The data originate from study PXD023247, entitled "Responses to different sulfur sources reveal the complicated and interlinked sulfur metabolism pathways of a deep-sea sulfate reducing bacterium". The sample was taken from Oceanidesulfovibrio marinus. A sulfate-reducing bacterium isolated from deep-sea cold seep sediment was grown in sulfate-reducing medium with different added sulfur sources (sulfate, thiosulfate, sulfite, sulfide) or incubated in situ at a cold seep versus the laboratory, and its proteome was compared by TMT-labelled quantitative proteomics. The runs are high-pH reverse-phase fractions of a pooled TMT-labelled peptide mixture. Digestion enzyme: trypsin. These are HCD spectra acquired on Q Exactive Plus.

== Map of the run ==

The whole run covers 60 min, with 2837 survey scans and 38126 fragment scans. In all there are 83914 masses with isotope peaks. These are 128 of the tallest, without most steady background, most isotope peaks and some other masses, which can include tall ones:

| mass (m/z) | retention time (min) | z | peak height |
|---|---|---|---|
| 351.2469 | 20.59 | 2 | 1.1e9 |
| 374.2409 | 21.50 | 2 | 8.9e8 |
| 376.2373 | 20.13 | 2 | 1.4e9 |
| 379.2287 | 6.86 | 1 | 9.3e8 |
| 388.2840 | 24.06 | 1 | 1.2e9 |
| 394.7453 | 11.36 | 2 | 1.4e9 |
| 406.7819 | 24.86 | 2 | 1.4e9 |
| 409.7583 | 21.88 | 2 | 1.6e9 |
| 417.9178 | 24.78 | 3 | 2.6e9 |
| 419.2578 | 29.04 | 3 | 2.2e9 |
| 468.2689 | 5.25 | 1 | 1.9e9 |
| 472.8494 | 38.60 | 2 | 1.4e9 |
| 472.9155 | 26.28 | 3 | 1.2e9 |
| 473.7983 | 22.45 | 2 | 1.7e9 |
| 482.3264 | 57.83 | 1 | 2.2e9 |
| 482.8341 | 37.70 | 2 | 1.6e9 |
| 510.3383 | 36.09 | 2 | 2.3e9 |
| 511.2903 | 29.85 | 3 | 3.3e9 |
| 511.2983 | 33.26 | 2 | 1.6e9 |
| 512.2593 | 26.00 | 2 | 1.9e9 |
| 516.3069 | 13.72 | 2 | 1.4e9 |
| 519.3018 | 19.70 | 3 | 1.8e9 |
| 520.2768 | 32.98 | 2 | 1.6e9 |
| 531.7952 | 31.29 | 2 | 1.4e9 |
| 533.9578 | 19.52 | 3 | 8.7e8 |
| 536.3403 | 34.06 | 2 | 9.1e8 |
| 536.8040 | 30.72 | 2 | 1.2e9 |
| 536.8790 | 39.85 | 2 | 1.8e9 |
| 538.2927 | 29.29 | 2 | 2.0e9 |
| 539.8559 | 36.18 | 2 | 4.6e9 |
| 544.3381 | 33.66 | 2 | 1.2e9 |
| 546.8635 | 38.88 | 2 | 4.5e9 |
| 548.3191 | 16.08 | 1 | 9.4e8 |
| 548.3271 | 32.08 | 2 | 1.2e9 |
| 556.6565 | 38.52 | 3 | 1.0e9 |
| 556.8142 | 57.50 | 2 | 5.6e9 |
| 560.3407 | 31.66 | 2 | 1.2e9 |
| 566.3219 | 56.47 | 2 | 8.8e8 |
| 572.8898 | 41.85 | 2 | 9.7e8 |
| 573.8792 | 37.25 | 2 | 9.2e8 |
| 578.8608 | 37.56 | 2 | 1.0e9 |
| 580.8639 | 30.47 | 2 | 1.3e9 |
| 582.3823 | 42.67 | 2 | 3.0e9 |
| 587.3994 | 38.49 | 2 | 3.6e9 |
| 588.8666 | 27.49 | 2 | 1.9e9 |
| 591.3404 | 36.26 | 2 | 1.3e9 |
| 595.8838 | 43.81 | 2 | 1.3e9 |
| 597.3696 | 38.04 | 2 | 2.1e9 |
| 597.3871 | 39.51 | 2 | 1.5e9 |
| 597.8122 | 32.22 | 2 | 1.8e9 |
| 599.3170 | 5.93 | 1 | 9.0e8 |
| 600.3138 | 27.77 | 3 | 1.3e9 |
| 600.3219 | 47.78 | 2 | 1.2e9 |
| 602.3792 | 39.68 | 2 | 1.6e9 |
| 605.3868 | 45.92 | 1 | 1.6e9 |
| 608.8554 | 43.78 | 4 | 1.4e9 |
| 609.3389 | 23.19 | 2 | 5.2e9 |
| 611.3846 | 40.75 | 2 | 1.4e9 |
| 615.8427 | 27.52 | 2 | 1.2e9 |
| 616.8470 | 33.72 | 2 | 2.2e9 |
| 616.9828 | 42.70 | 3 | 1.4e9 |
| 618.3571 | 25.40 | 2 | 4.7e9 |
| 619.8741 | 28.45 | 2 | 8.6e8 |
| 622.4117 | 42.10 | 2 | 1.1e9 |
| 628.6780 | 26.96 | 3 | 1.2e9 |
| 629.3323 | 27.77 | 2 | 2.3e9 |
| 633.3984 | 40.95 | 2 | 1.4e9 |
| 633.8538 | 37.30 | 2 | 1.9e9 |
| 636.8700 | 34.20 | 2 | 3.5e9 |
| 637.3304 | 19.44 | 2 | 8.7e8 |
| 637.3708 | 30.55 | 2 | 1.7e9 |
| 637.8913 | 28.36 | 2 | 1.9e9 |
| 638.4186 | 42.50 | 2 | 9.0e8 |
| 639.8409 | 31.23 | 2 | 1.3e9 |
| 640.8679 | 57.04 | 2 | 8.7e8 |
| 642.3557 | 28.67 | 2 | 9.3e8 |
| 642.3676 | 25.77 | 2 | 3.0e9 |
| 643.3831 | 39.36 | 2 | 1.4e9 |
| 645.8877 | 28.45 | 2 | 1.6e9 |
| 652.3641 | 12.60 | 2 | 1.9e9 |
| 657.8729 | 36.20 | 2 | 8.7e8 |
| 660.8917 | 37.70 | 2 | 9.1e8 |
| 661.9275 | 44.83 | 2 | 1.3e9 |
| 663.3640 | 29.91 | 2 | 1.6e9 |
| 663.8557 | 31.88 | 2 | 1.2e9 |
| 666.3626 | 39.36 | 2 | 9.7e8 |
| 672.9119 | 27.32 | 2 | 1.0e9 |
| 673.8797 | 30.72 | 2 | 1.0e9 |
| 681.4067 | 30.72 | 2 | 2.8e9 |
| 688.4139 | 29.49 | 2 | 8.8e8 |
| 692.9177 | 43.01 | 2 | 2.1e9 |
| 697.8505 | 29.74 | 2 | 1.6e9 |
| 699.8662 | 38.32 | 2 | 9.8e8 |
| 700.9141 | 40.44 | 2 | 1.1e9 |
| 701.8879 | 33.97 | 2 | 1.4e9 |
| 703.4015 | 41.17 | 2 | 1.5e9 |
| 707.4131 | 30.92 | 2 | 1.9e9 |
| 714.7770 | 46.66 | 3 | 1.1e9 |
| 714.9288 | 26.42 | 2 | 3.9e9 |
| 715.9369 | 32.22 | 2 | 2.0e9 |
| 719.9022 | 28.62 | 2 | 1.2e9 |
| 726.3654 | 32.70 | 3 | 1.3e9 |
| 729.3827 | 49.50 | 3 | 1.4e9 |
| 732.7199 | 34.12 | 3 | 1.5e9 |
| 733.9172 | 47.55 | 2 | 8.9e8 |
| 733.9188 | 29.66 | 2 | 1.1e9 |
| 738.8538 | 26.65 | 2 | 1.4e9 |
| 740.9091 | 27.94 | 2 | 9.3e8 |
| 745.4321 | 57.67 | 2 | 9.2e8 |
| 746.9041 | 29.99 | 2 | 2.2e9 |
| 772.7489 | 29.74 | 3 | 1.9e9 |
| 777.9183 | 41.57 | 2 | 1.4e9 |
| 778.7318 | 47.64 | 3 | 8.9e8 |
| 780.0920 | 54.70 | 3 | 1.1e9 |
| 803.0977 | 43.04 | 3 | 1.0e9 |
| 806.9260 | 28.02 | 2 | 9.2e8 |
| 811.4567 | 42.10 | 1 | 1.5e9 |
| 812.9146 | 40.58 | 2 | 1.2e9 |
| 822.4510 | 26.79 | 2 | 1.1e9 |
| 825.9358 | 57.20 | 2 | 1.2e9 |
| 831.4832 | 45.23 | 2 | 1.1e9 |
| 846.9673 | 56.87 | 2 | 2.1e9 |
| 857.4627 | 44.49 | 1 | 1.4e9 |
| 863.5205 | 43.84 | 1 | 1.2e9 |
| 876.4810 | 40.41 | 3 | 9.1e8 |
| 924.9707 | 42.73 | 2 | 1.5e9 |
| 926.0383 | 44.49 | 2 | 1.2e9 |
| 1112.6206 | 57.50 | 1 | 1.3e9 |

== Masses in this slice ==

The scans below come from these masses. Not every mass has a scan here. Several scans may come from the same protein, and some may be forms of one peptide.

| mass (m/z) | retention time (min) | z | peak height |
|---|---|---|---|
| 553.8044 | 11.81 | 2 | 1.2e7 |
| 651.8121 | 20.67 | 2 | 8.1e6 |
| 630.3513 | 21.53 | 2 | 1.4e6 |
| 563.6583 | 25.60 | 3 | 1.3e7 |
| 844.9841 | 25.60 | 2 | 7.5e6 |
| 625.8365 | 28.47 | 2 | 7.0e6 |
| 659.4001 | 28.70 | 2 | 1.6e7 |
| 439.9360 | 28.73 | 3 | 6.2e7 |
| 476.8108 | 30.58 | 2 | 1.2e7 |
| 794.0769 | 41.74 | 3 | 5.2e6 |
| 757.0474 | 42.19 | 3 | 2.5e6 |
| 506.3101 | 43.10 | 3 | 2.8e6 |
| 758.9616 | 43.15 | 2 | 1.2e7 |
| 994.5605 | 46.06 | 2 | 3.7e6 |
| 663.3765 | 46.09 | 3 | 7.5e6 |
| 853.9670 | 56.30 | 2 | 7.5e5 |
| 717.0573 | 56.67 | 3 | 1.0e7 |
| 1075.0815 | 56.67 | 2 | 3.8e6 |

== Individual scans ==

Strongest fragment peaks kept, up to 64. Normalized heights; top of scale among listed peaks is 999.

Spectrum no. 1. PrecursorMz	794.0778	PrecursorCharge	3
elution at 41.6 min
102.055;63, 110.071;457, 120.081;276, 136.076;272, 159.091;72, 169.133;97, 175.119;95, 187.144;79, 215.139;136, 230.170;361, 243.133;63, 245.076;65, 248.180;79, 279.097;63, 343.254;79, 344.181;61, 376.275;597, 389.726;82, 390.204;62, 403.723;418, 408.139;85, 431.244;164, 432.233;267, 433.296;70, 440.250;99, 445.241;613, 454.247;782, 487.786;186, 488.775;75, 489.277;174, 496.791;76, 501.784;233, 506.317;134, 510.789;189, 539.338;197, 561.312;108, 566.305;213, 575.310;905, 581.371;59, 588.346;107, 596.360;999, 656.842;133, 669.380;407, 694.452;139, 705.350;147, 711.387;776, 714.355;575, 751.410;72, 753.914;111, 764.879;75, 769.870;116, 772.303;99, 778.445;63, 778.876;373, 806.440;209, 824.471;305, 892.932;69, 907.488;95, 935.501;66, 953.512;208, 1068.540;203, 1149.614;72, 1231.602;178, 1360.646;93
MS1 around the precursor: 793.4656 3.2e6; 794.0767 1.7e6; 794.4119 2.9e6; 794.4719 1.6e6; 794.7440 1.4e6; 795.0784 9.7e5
Sequences that fit:
* (tmt)-LYYHTLEYDELDGYK(tmt) (almost certain, 99%)
Matched peaks: immonium E 102.055; immonium H 110.071; immonium Y 136.076; int(TL-CO) 187.144; int(TL) 215.139; intact tag 230.170; int(LE) 243.133; int(DE) 245.076; int(YD) 279.097; b1 343.254; int(TLE) 344.181; y1 376.275; b4(2+) 403.723; int(EYD) 408.139; b5-H2O(2+) 445.241; b5(2+) 454.247; b6-H2O(2+) 501.784; b2 506.317; b6(2+) 510.789; y2 539.338; b7-H2O(2+) 566.305; b7(2+) 575.310; y3 596.360; b8(2+) 656.842; b3 669.380; b9-H2O(2+) 705.350; y4 711.387; b9(2+) 714.355; b10-H2O(2+) 769.870; a4 778.445; b10(2+) 778.876; b4 806.440; y5 824.471; b12(2+) 892.932; b5 907.488; y6-H2O 935.501; y6 953.512; y7 1068.540; b7 1149.614; y8 1231.602; y9 1360.646

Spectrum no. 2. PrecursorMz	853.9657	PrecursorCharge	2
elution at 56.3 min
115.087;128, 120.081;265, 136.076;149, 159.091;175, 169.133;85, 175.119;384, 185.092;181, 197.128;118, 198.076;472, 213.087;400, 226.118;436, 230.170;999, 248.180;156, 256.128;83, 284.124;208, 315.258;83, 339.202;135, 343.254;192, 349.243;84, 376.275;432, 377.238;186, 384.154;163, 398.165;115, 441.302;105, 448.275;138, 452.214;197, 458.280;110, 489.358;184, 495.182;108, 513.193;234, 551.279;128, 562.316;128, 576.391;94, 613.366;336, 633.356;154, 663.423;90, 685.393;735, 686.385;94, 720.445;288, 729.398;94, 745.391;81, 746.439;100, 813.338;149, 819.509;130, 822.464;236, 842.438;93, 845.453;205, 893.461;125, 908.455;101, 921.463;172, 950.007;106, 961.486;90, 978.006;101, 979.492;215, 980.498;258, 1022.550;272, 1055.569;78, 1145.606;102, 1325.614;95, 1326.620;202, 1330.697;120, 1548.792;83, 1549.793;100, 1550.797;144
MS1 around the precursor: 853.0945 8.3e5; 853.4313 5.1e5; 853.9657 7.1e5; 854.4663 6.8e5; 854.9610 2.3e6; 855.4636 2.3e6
Sequences that fit:
* (tmt)-FANAIFEPLWNR (almost certain, 99%)
Matched peaks: immonium F 120.081; immonium W 159.091; y1 175.119; intact tag 230.170; a1 349.243; b1 377.238; b2 448.275; b3 562.316; b4 633.356; b5 746.439; precursor-NH3(2+) 845.453; y7 961.486; b7 1022.550; y9 1145.606; y11 1330.697

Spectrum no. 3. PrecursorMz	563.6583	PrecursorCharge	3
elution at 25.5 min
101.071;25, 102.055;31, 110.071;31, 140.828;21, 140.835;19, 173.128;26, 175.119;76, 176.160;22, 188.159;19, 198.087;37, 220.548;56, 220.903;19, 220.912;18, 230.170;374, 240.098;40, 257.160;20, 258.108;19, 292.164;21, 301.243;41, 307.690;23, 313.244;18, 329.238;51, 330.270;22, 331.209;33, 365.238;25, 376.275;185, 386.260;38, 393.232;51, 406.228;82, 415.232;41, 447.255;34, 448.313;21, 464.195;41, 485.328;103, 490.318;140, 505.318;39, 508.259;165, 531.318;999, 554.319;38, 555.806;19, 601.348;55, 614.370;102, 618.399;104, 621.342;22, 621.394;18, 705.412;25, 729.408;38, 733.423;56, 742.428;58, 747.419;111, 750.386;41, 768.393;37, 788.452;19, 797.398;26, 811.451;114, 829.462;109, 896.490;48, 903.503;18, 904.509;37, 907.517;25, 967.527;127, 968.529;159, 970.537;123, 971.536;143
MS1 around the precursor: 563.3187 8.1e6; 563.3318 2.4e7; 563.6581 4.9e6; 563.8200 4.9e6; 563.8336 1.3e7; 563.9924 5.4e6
Sequences that fit:
* (tmt)-GVVEQSIEQNK(tmt) (almost certain, 98%)
Matched peaks: immonium Q 101.071; immonium E 102.055; intact tag 230.170; y1 376.275; b2 386.260; b3 485.328; y2 490.318; y3-NH3 601.348; b4 614.370; y4-H2O 729.408; b5 742.428; y4 747.419; b6-H2O 811.451; b6 829.462

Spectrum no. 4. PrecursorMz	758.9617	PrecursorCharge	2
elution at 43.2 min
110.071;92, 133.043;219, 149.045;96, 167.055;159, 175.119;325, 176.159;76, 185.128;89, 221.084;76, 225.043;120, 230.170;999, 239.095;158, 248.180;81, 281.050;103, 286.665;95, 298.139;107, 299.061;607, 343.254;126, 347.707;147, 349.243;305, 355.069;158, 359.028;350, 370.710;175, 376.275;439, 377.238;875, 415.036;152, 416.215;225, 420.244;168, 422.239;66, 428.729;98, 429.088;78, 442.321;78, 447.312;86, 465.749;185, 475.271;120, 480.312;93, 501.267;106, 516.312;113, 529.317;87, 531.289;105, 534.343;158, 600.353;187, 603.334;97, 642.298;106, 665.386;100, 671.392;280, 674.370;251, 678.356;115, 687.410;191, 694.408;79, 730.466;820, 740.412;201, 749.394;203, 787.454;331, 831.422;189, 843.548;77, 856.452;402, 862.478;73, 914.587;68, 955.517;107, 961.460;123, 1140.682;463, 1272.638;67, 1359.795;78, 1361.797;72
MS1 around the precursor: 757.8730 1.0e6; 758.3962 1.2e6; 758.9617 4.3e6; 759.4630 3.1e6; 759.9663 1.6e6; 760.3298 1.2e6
Sequences that fit:
* (tmt)-FPEAIPVSAK(tmt) (almost certain, 99%)
Matched peaks: intact tag 230.170; int(PEA) 298.139; a1 349.243; y1 376.275; b1 377.238; y2 447.312; y3 534.343; b3 603.334; b4 674.370; y5 730.466; b5 787.454; y6 843.548; y7 914.587; y9 1140.682

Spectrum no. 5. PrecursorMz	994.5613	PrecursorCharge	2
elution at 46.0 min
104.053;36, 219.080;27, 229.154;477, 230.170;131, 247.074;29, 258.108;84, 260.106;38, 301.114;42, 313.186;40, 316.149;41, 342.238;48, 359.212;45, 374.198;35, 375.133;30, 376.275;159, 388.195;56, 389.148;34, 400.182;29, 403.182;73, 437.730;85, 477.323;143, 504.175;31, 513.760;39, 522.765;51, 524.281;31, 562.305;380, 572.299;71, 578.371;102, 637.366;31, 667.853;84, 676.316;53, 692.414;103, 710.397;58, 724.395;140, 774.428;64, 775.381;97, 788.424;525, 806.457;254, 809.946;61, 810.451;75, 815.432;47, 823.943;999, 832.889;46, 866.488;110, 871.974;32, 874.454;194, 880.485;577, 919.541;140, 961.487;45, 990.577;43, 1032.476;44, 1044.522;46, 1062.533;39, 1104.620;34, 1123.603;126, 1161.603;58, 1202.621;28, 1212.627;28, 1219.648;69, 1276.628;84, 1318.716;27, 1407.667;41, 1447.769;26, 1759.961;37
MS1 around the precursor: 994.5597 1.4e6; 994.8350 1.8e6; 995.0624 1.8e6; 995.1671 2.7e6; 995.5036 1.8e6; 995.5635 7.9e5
Sequences that fit:
* (tmt)-EYEK(tmt)DPNLQALPL (almost certain, 99%)
Matched peaks: y2 229.154; intact tag 230.170; int(LQA) 313.186; y3 342.238; b1 359.212; int(PNLQA) 524.281; int(PNLQAL) 637.366; b7(2+) 667.853; b8(2+) 724.395; b9(2+) 788.424; y12-H2O(2+) 806.457; b10-NH3(2+) 815.432; b10(2+) 823.943; b11-NH3(2+) 871.974; b11(2+) 880.485; b5 1123.603; b8 1447.769; b11 1759.961

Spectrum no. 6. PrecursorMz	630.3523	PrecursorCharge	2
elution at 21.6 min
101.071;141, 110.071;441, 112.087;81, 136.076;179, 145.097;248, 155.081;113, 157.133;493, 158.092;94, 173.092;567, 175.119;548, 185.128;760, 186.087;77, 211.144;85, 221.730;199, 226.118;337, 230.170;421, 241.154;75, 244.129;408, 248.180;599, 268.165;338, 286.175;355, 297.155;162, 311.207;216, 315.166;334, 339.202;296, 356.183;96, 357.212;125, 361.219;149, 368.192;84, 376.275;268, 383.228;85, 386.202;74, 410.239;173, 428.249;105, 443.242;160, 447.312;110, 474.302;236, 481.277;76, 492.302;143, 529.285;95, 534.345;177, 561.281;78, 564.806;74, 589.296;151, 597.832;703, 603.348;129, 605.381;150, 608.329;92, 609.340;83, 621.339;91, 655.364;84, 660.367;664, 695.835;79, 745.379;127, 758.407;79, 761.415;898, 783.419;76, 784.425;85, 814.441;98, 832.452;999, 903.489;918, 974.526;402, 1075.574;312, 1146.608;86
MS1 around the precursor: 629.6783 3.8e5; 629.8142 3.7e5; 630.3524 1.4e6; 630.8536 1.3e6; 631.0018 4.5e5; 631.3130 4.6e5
Sequences that fit:
* LATAAATGELSVR (almost certain, 99%)
Matched peaks: immonium R-NH3 112.087; int(AT-CO) 145.097; int(AT-H2O) 155.081; a2 157.133; y1-NH3 158.092; int(AT) 173.092; y1 175.119; b2 185.128; int(ATA-H2O) 226.118; int(ATA) 244.129; b3-H2O 268.165; b3 286.175; int(ATAA) 315.166; b4-H2O 339.202; b4 357.212; y3 361.219; b5-H2O 410.239; b5 428.249; y9-H2O(2+) 443.242; y4 474.302; b6-H2O 481.277; y11-H2O(2+) 529.285; y12-H2O(2+) 564.806; y5 603.348; y6 660.367; y7 761.415; y8-H2O 814.441; y8 832.452; y9 903.489; y10 974.526; y11 1075.574; y12 1146.608

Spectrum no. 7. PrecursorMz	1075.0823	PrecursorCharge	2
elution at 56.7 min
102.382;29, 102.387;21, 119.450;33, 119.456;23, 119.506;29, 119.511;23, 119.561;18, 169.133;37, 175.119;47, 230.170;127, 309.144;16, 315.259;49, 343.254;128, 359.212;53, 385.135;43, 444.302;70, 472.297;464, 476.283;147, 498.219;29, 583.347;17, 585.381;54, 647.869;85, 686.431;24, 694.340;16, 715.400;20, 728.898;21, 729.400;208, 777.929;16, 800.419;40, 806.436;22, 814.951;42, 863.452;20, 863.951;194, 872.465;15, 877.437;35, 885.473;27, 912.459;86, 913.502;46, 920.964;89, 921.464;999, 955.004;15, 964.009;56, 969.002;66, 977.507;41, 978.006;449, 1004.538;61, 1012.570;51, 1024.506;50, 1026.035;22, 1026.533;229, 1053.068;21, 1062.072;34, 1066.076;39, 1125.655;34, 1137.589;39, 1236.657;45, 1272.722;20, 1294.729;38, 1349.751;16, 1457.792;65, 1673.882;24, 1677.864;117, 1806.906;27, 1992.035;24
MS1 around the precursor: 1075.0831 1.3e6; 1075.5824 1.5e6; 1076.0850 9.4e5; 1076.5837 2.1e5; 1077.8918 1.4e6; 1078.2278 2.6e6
Sequences that fit:
* (tmt)-LEPC(cam)AIVIFGATGDLTSR (almost certain, 99%)
Matched peaks: y1 175.119; intact tag 230.170; a1 315.259; b1 343.254; a2 444.302; b2 472.297; y4 476.283; b5 800.419; y9 877.437; b6 913.502; b7 1012.570; y10 1024.506; precursor-H2O(2+) 1066.076; b8 1125.655; y11 1137.589; y12 1236.657; b9 1272.722; y13 1349.751; b14 1673.882; y16 1677.864; y17 1806.906

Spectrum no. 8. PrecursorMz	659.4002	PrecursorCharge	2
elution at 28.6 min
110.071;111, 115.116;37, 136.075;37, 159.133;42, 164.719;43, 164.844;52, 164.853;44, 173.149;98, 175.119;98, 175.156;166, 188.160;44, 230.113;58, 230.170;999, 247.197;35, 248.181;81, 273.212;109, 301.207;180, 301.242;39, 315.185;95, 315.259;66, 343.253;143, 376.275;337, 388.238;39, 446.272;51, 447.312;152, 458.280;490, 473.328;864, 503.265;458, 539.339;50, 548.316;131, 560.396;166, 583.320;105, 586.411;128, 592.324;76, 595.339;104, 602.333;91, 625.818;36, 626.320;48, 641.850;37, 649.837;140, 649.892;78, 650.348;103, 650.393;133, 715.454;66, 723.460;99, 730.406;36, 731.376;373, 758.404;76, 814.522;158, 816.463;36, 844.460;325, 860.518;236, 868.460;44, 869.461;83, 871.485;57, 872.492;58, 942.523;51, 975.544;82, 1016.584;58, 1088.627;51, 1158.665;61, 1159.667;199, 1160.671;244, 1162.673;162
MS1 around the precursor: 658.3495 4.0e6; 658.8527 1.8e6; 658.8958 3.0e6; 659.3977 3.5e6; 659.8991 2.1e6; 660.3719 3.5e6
Sequences that fit:
* (tmt)-IDHYLAK(tmt) (almost certain, 99%)
Matched peaks: immonium H 110.071; immonium Y 136.075; intact tag 230.170; a1 315.259; b1 343.253; y1 376.275; y2 447.312; b2 458.280; y3 560.396; b3 595.339; precursor-H2O(2+) 650.393; y4 723.460; a4 730.406; b4 758.404; y5 860.518; b5 871.485; b5 isotope 872.492; b6 942.523; y6 975.544

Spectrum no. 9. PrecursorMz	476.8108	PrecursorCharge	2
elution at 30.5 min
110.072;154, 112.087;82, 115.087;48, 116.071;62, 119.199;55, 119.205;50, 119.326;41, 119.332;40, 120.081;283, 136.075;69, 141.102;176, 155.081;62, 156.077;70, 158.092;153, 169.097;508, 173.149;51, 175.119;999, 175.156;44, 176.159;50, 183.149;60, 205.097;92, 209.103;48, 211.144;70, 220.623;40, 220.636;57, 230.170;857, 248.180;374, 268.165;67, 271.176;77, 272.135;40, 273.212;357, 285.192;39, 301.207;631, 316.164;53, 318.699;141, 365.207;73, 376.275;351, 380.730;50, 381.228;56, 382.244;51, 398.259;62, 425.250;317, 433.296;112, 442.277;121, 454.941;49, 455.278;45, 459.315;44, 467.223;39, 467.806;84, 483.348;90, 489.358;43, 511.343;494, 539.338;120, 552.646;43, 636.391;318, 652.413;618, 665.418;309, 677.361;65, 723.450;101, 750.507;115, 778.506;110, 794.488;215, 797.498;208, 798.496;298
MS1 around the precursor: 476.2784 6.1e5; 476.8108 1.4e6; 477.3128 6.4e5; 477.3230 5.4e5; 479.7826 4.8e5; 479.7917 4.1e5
Sequences that fit:
* (tmt)-APLPGLR (highly likely, 95%)
Matched peaks: immonium R-NH3 112.087; int(PG) 155.081; y1-NH3 158.092; y1 175.119; int(PL-CO) 183.149; int(PL) 211.144; intact tag 230.170; int(LPG) 268.165; y2-NH3 271.176; a1 273.212; b1 301.207; b2 398.259; y4-NH3 425.250; y4 442.277; precursor-H2O(2+) 467.806; a3 483.348; b3 511.343; y6 652.413; b5 665.418; a6 750.507; b6 778.506

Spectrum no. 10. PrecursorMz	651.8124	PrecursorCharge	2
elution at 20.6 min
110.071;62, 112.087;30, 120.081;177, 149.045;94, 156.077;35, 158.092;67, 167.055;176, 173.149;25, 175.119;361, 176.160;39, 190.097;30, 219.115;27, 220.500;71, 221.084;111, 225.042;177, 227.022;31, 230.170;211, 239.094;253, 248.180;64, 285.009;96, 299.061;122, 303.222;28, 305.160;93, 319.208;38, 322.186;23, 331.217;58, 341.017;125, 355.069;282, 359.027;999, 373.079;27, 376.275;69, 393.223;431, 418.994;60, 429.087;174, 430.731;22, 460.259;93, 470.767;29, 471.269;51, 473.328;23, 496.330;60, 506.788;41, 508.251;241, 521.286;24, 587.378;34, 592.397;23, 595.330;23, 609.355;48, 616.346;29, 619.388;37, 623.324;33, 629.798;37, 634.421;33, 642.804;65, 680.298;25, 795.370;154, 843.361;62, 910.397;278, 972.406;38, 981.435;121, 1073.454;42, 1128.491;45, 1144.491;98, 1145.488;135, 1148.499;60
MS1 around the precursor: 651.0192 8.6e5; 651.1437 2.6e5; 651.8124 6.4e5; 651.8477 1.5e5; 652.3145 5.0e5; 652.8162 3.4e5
Sequences that fit:
* (tmt)-TEYGDDAFR (almost certain, 99%)
Matched peaks: immonium R-NH3 112.087; immonium F 120.081; y1-NH3 158.092; y1 175.119; intact tag 230.170; a1 303.222; y2-NH3 305.160; y2 322.186; b1 331.217; y3 393.223; b2 460.259; y4 508.251; a3 595.330; b3 623.324; precursor-H2O(2+) 642.804; y6 680.298; b5 795.370; y7 843.361; b6 910.397; y8 972.406; b7 981.435

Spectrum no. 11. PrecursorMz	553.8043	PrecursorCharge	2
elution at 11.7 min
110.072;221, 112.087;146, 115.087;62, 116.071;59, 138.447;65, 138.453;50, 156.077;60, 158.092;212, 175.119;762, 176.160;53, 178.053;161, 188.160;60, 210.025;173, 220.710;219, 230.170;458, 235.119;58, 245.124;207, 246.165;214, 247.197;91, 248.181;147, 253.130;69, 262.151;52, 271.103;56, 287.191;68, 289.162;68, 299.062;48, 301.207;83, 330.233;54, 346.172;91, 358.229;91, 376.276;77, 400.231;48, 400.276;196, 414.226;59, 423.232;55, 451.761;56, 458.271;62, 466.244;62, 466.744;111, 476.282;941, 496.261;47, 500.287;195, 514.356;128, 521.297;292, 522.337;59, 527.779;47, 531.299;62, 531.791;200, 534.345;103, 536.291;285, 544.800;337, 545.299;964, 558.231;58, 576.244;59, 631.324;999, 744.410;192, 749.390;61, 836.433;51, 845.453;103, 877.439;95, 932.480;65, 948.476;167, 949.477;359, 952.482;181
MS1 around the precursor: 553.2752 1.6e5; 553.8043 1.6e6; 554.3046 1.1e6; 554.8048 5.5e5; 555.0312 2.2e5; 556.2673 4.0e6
Relative to scan 7, this peptide measures about 1042.56 Da lighter. The peaks in common include that scan's y1 and y4. Shifted by that mass: that scan's b14 to 631.324 (b5 here).
Sequences that fit:
* (tmt)-GATGDLTSR (almost certain, 99%)
Matched peaks: immonium R-NH3 112.087; y1-NH3 158.092; y1 175.119; intact tag 230.170; y2-NH3 245.124; y2 262.151; b1 287.191; a2 330.233; y3-NH3 346.172; b2 358.229; y4-H2O 458.271; y4 476.282; precursor-H2O(2+) 544.800; b5 631.324; b6 744.410; b7 845.453; b8 932.480

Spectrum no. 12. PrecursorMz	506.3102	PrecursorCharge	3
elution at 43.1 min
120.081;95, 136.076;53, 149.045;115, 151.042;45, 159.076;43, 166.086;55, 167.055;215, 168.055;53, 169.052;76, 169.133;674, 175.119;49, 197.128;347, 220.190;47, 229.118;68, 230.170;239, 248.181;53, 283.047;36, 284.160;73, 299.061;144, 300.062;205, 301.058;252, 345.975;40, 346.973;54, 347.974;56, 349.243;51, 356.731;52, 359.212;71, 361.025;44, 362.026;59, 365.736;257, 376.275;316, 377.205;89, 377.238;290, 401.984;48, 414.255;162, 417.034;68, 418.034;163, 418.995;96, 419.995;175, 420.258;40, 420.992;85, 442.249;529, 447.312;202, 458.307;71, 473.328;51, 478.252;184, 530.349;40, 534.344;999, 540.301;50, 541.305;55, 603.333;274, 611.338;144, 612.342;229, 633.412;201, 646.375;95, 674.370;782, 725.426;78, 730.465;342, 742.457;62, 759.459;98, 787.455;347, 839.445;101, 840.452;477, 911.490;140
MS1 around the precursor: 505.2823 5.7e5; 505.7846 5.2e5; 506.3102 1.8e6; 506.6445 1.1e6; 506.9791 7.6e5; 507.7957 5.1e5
The same neutral mass as scan 4, in a different charge state and at about the same time. Recurring here: scan 4's b1, b3, b4, b5, y1, y2, y3 and y5.
Sequences that fit:
* (tmt)-FPEAIPVSAK(tmt) (almost certain, 99%)
Matched peaks: immonium F 120.081; intact tag 230.170; int(PVS) 284.160; a1 349.243; y5-H2O(2+) 356.731; y5(2+) 365.736; y1 376.275; b1 377.238; y2 447.312; y3 534.344; b3 603.333; y4 633.412; a4 646.375; b4 674.370; y5 730.465; a5 759.459; b5 787.455

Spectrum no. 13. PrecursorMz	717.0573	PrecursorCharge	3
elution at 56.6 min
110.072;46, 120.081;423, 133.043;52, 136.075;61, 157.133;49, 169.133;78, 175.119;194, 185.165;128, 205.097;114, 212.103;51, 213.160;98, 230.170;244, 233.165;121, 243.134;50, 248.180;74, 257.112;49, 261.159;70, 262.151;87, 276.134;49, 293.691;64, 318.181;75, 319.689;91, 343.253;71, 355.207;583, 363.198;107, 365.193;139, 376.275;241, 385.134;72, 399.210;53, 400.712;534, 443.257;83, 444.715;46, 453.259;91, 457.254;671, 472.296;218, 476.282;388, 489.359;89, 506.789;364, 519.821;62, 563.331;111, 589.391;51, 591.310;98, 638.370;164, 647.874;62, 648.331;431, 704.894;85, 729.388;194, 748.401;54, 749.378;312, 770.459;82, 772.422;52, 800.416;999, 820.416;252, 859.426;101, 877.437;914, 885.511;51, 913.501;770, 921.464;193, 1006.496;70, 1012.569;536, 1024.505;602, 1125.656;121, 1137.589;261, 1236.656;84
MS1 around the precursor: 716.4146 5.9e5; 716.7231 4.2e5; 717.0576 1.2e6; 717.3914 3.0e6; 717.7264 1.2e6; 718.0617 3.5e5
Same neutral mass as scan 7, at another charge and at about the same time. The peaks in common include that scan's b7, b8, y1, y4, y9, y10, y11 and y12.
Sequences that fit:
* (tmt)-LEPC(cam)AIVIFGATGDLTSR (almost certain, 99%)
Matched peaks: immonium F 120.081; immonium C(cam) 133.043; y1 175.119; int(IV-CO) 185.165; int(FG) 205.097; int(IV) 213.160; intact tag 230.170; int(IF-CO) 233.165; int(IF) 261.159; y2 262.151; int(FGA) 276.134; int(IFG) 318.181; b1 343.253; y3 363.198; b2 472.296; y4 476.282; y5 591.310; y6 648.331; y7 749.378; a5 772.422; b5 800.416; y8 820.416; y9-H2O 859.426; y9 877.437; a6 885.511; b6 913.501; y10-H2O 1006.496; b7 1012.569; y10 1024.505; b8 1125.656; y11 1137.589; y12 1236.656

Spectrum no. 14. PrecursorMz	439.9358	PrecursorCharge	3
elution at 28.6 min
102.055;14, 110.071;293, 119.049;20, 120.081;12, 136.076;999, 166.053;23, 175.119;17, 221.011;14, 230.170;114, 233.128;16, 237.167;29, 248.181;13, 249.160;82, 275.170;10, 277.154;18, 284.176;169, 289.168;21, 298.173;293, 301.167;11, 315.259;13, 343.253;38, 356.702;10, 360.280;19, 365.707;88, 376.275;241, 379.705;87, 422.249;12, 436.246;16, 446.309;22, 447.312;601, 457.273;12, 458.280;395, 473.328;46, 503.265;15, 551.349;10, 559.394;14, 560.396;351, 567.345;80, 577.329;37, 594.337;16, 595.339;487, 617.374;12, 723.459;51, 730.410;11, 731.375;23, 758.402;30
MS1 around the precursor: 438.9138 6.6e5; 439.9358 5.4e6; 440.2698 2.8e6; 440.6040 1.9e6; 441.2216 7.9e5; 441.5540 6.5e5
Same neutral mass as scan 8, at another charge and at about the same time. The peaks in common include scan 8's b1, b2, b3, b4, y1, y2, y3 and y4.
Sequences that fit:
* (tmt)-IDHYLAK(tmt) (almost certain, 99%)
Matched peaks: immonium H 110.071; immonium Y 136.076; intact tag 230.170; int(YL-CO) 249.160; int(YL) 277.154; b3-H2O(2+) 289.168; b3(2+) 298.173; a1 315.259; b1 343.253; y1 376.275; b4(2+) 379.705; y5-NH3(2+) 422.249; b5(2+) 436.246; y2 447.312; b2 458.280; y3 560.396; a3 567.345; b3-H2O 577.329; b3 595.339; y4 723.459; a4 730.410; b4 758.402

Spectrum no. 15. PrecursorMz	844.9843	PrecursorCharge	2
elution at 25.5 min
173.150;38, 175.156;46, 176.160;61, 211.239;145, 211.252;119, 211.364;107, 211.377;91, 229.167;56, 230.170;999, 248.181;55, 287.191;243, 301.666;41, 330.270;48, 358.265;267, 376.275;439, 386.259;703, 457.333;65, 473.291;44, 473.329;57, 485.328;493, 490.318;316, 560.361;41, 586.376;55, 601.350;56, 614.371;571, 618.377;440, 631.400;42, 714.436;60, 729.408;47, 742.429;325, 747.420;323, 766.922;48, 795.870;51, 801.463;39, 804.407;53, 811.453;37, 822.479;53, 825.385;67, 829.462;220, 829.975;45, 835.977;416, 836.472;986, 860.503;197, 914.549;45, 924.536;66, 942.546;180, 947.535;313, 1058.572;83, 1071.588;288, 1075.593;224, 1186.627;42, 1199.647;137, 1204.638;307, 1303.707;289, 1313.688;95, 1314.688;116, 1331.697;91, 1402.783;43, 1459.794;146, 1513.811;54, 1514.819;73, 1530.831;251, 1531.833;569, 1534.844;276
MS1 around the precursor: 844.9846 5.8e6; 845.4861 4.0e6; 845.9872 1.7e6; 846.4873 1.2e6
The same neutral mass as scan 3, in a different charge state and at about the same time. Shared peaks include that scan's b2, b3, b4, b5, b6, y1, y2 and y4.
Sequences that fit:
* (tmt)-GVVEQSIEQNK(tmt) (almost certain, 99%)
Matched peaks: intact tag 230.170; b1 287.191; a2 358.265; y1 376.275; b2 386.259; a3 457.333; y2-NH3 473.291; b3 485.328; y2 490.318; a4 586.376; y3-NH3 601.350; b4 614.371; y3 618.377; a5 714.436; y4-H2O 729.408; b5 742.429; y4 747.420; a6 801.463; b6-H2O 811.453; b6 829.462; precursor-H2O(2+) 835.977; precursor-NH3(2+) 836.472; y5 860.503; a7 914.549; b7-H2O 924.536; b7 942.546; y6 947.535; y7-NH3 1058.572; b8 1071.588; y7 1075.593; y8-H2O 1186.627; b9 1199.647; y8 1204.638; y9 1303.707; b10 1313.688; b10 isotope 1314.688; y10 1402.783

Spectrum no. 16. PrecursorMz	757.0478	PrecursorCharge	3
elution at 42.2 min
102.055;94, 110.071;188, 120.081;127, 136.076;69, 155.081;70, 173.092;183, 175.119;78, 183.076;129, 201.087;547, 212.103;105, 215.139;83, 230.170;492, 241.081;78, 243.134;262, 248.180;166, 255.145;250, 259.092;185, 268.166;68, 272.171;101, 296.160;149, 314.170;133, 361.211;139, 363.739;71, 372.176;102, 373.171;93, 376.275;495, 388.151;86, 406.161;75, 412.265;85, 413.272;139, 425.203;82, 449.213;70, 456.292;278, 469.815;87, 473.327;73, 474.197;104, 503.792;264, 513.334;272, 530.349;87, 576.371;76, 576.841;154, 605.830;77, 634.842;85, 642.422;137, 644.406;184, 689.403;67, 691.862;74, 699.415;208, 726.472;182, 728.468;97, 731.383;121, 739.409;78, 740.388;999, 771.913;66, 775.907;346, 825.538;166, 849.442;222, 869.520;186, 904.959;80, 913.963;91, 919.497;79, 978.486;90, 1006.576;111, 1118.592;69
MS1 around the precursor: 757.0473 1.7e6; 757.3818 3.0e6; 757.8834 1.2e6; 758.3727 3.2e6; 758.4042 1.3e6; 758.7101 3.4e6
Sequences that fit:
* EALEEFAPNFDHGLWHK(tmt) (almost certain, 99%)
Matched peaks: a1 102.055; immonium H 110.071; immonium F 120.081; a2 173.092; b2-H2O 183.076; b2 201.087; int(PN) 212.103; int(LE-CO) 215.139; intact tag 230.170; int(EE-H2O) 241.081; int(LE) 243.134; int(EE) 259.092; b3-H2O 296.160; b3 314.170; int(LEE) 372.176; y1 376.275; int(EEF-H2O) 388.151; int(EEF) 406.161; b4-H2O 425.203; int(PNFD) 474.197; y6(2+) 503.792; y2 513.334; y8(2+) 634.842; y9(2+) 691.862; y3 699.415; y10-H2O(2+) 731.383; y10(2+) 740.388; y11(2+) 775.907; y12(2+) 849.442; y5 869.520; y13-H2O(2+) 904.959; y13(2+) 913.963; y14(2+) 978.486; y6 1006.576

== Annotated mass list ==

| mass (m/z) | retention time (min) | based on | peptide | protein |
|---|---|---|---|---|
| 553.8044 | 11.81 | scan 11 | (tmt)-GATGDLTSR | zwf |
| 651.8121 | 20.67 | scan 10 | (tmt)-TEYGDDAFR | zwf |
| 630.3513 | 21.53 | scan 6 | LATAAATGELSVR | fdhE |
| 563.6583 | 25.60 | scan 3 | (tmt)-GVVEQSIEQNK(tmt) | zwf |
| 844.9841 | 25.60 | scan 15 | (tmt)-GVVEQSIEQNK(tmt) | zwf |
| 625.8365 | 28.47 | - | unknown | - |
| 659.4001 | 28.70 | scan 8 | (tmt)-IDHYLAK(tmt) | zwf |
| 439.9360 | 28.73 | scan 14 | (tmt)-IDHYLAK(tmt) | zwf |
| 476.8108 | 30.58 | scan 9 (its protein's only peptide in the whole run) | (tmt)-APLPGLR | Aminotransferase class I/II-fold pyridoxal phosphate-dependent enzyme (A0ABX6NJU4) (rests on one peptide) |
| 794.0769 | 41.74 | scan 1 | (tmt)-LYYHTLEYDELDGYK(tmt) | zwf |
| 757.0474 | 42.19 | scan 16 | EALEEFAPNFDHGLWHK(tmt) | zwf |
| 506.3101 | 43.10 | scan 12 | (tmt)-FPEAIPVSAK(tmt) | hflX |
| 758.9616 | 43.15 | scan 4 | (tmt)-FPEAIPVSAK(tmt) | hflX |
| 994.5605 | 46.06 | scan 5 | (tmt)-EYEK(tmt)DPNLQALPL | fdhE |
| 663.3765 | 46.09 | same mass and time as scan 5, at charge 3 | (tmt)-EYEK(tmt)DPNLQALPL | fdhE |
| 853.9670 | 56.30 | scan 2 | (tmt)-FANAIFEPLWNR | zwf |
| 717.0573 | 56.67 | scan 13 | (tmt)-LEPC(cam)AIVIFGATGDLTSR | zwf |
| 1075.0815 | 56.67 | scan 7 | (tmt)-LEPC(cam)AIVIFGATGDLTSR | zwf |

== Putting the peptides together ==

- Scans 1, 2, 3, 7, 8, 10, 11, 13, 14, 15 and 16: 8 peptides of Glucose-6-phosphate 1-dehydrogenase (zwf, A0A6P1ZBF2). These scans cover residues 27-44, 71-79, 84-100, 105-119, 209-215, 226-237 and 396-406 of its 527 residues.
- Scans 5 and 6: 2 peptides of Formate dehydrogenase accessory protein FdhE (fdhE, A0A6P1ZDB5). These scans cover residues 107-119 and 269-281 of its 307 residues.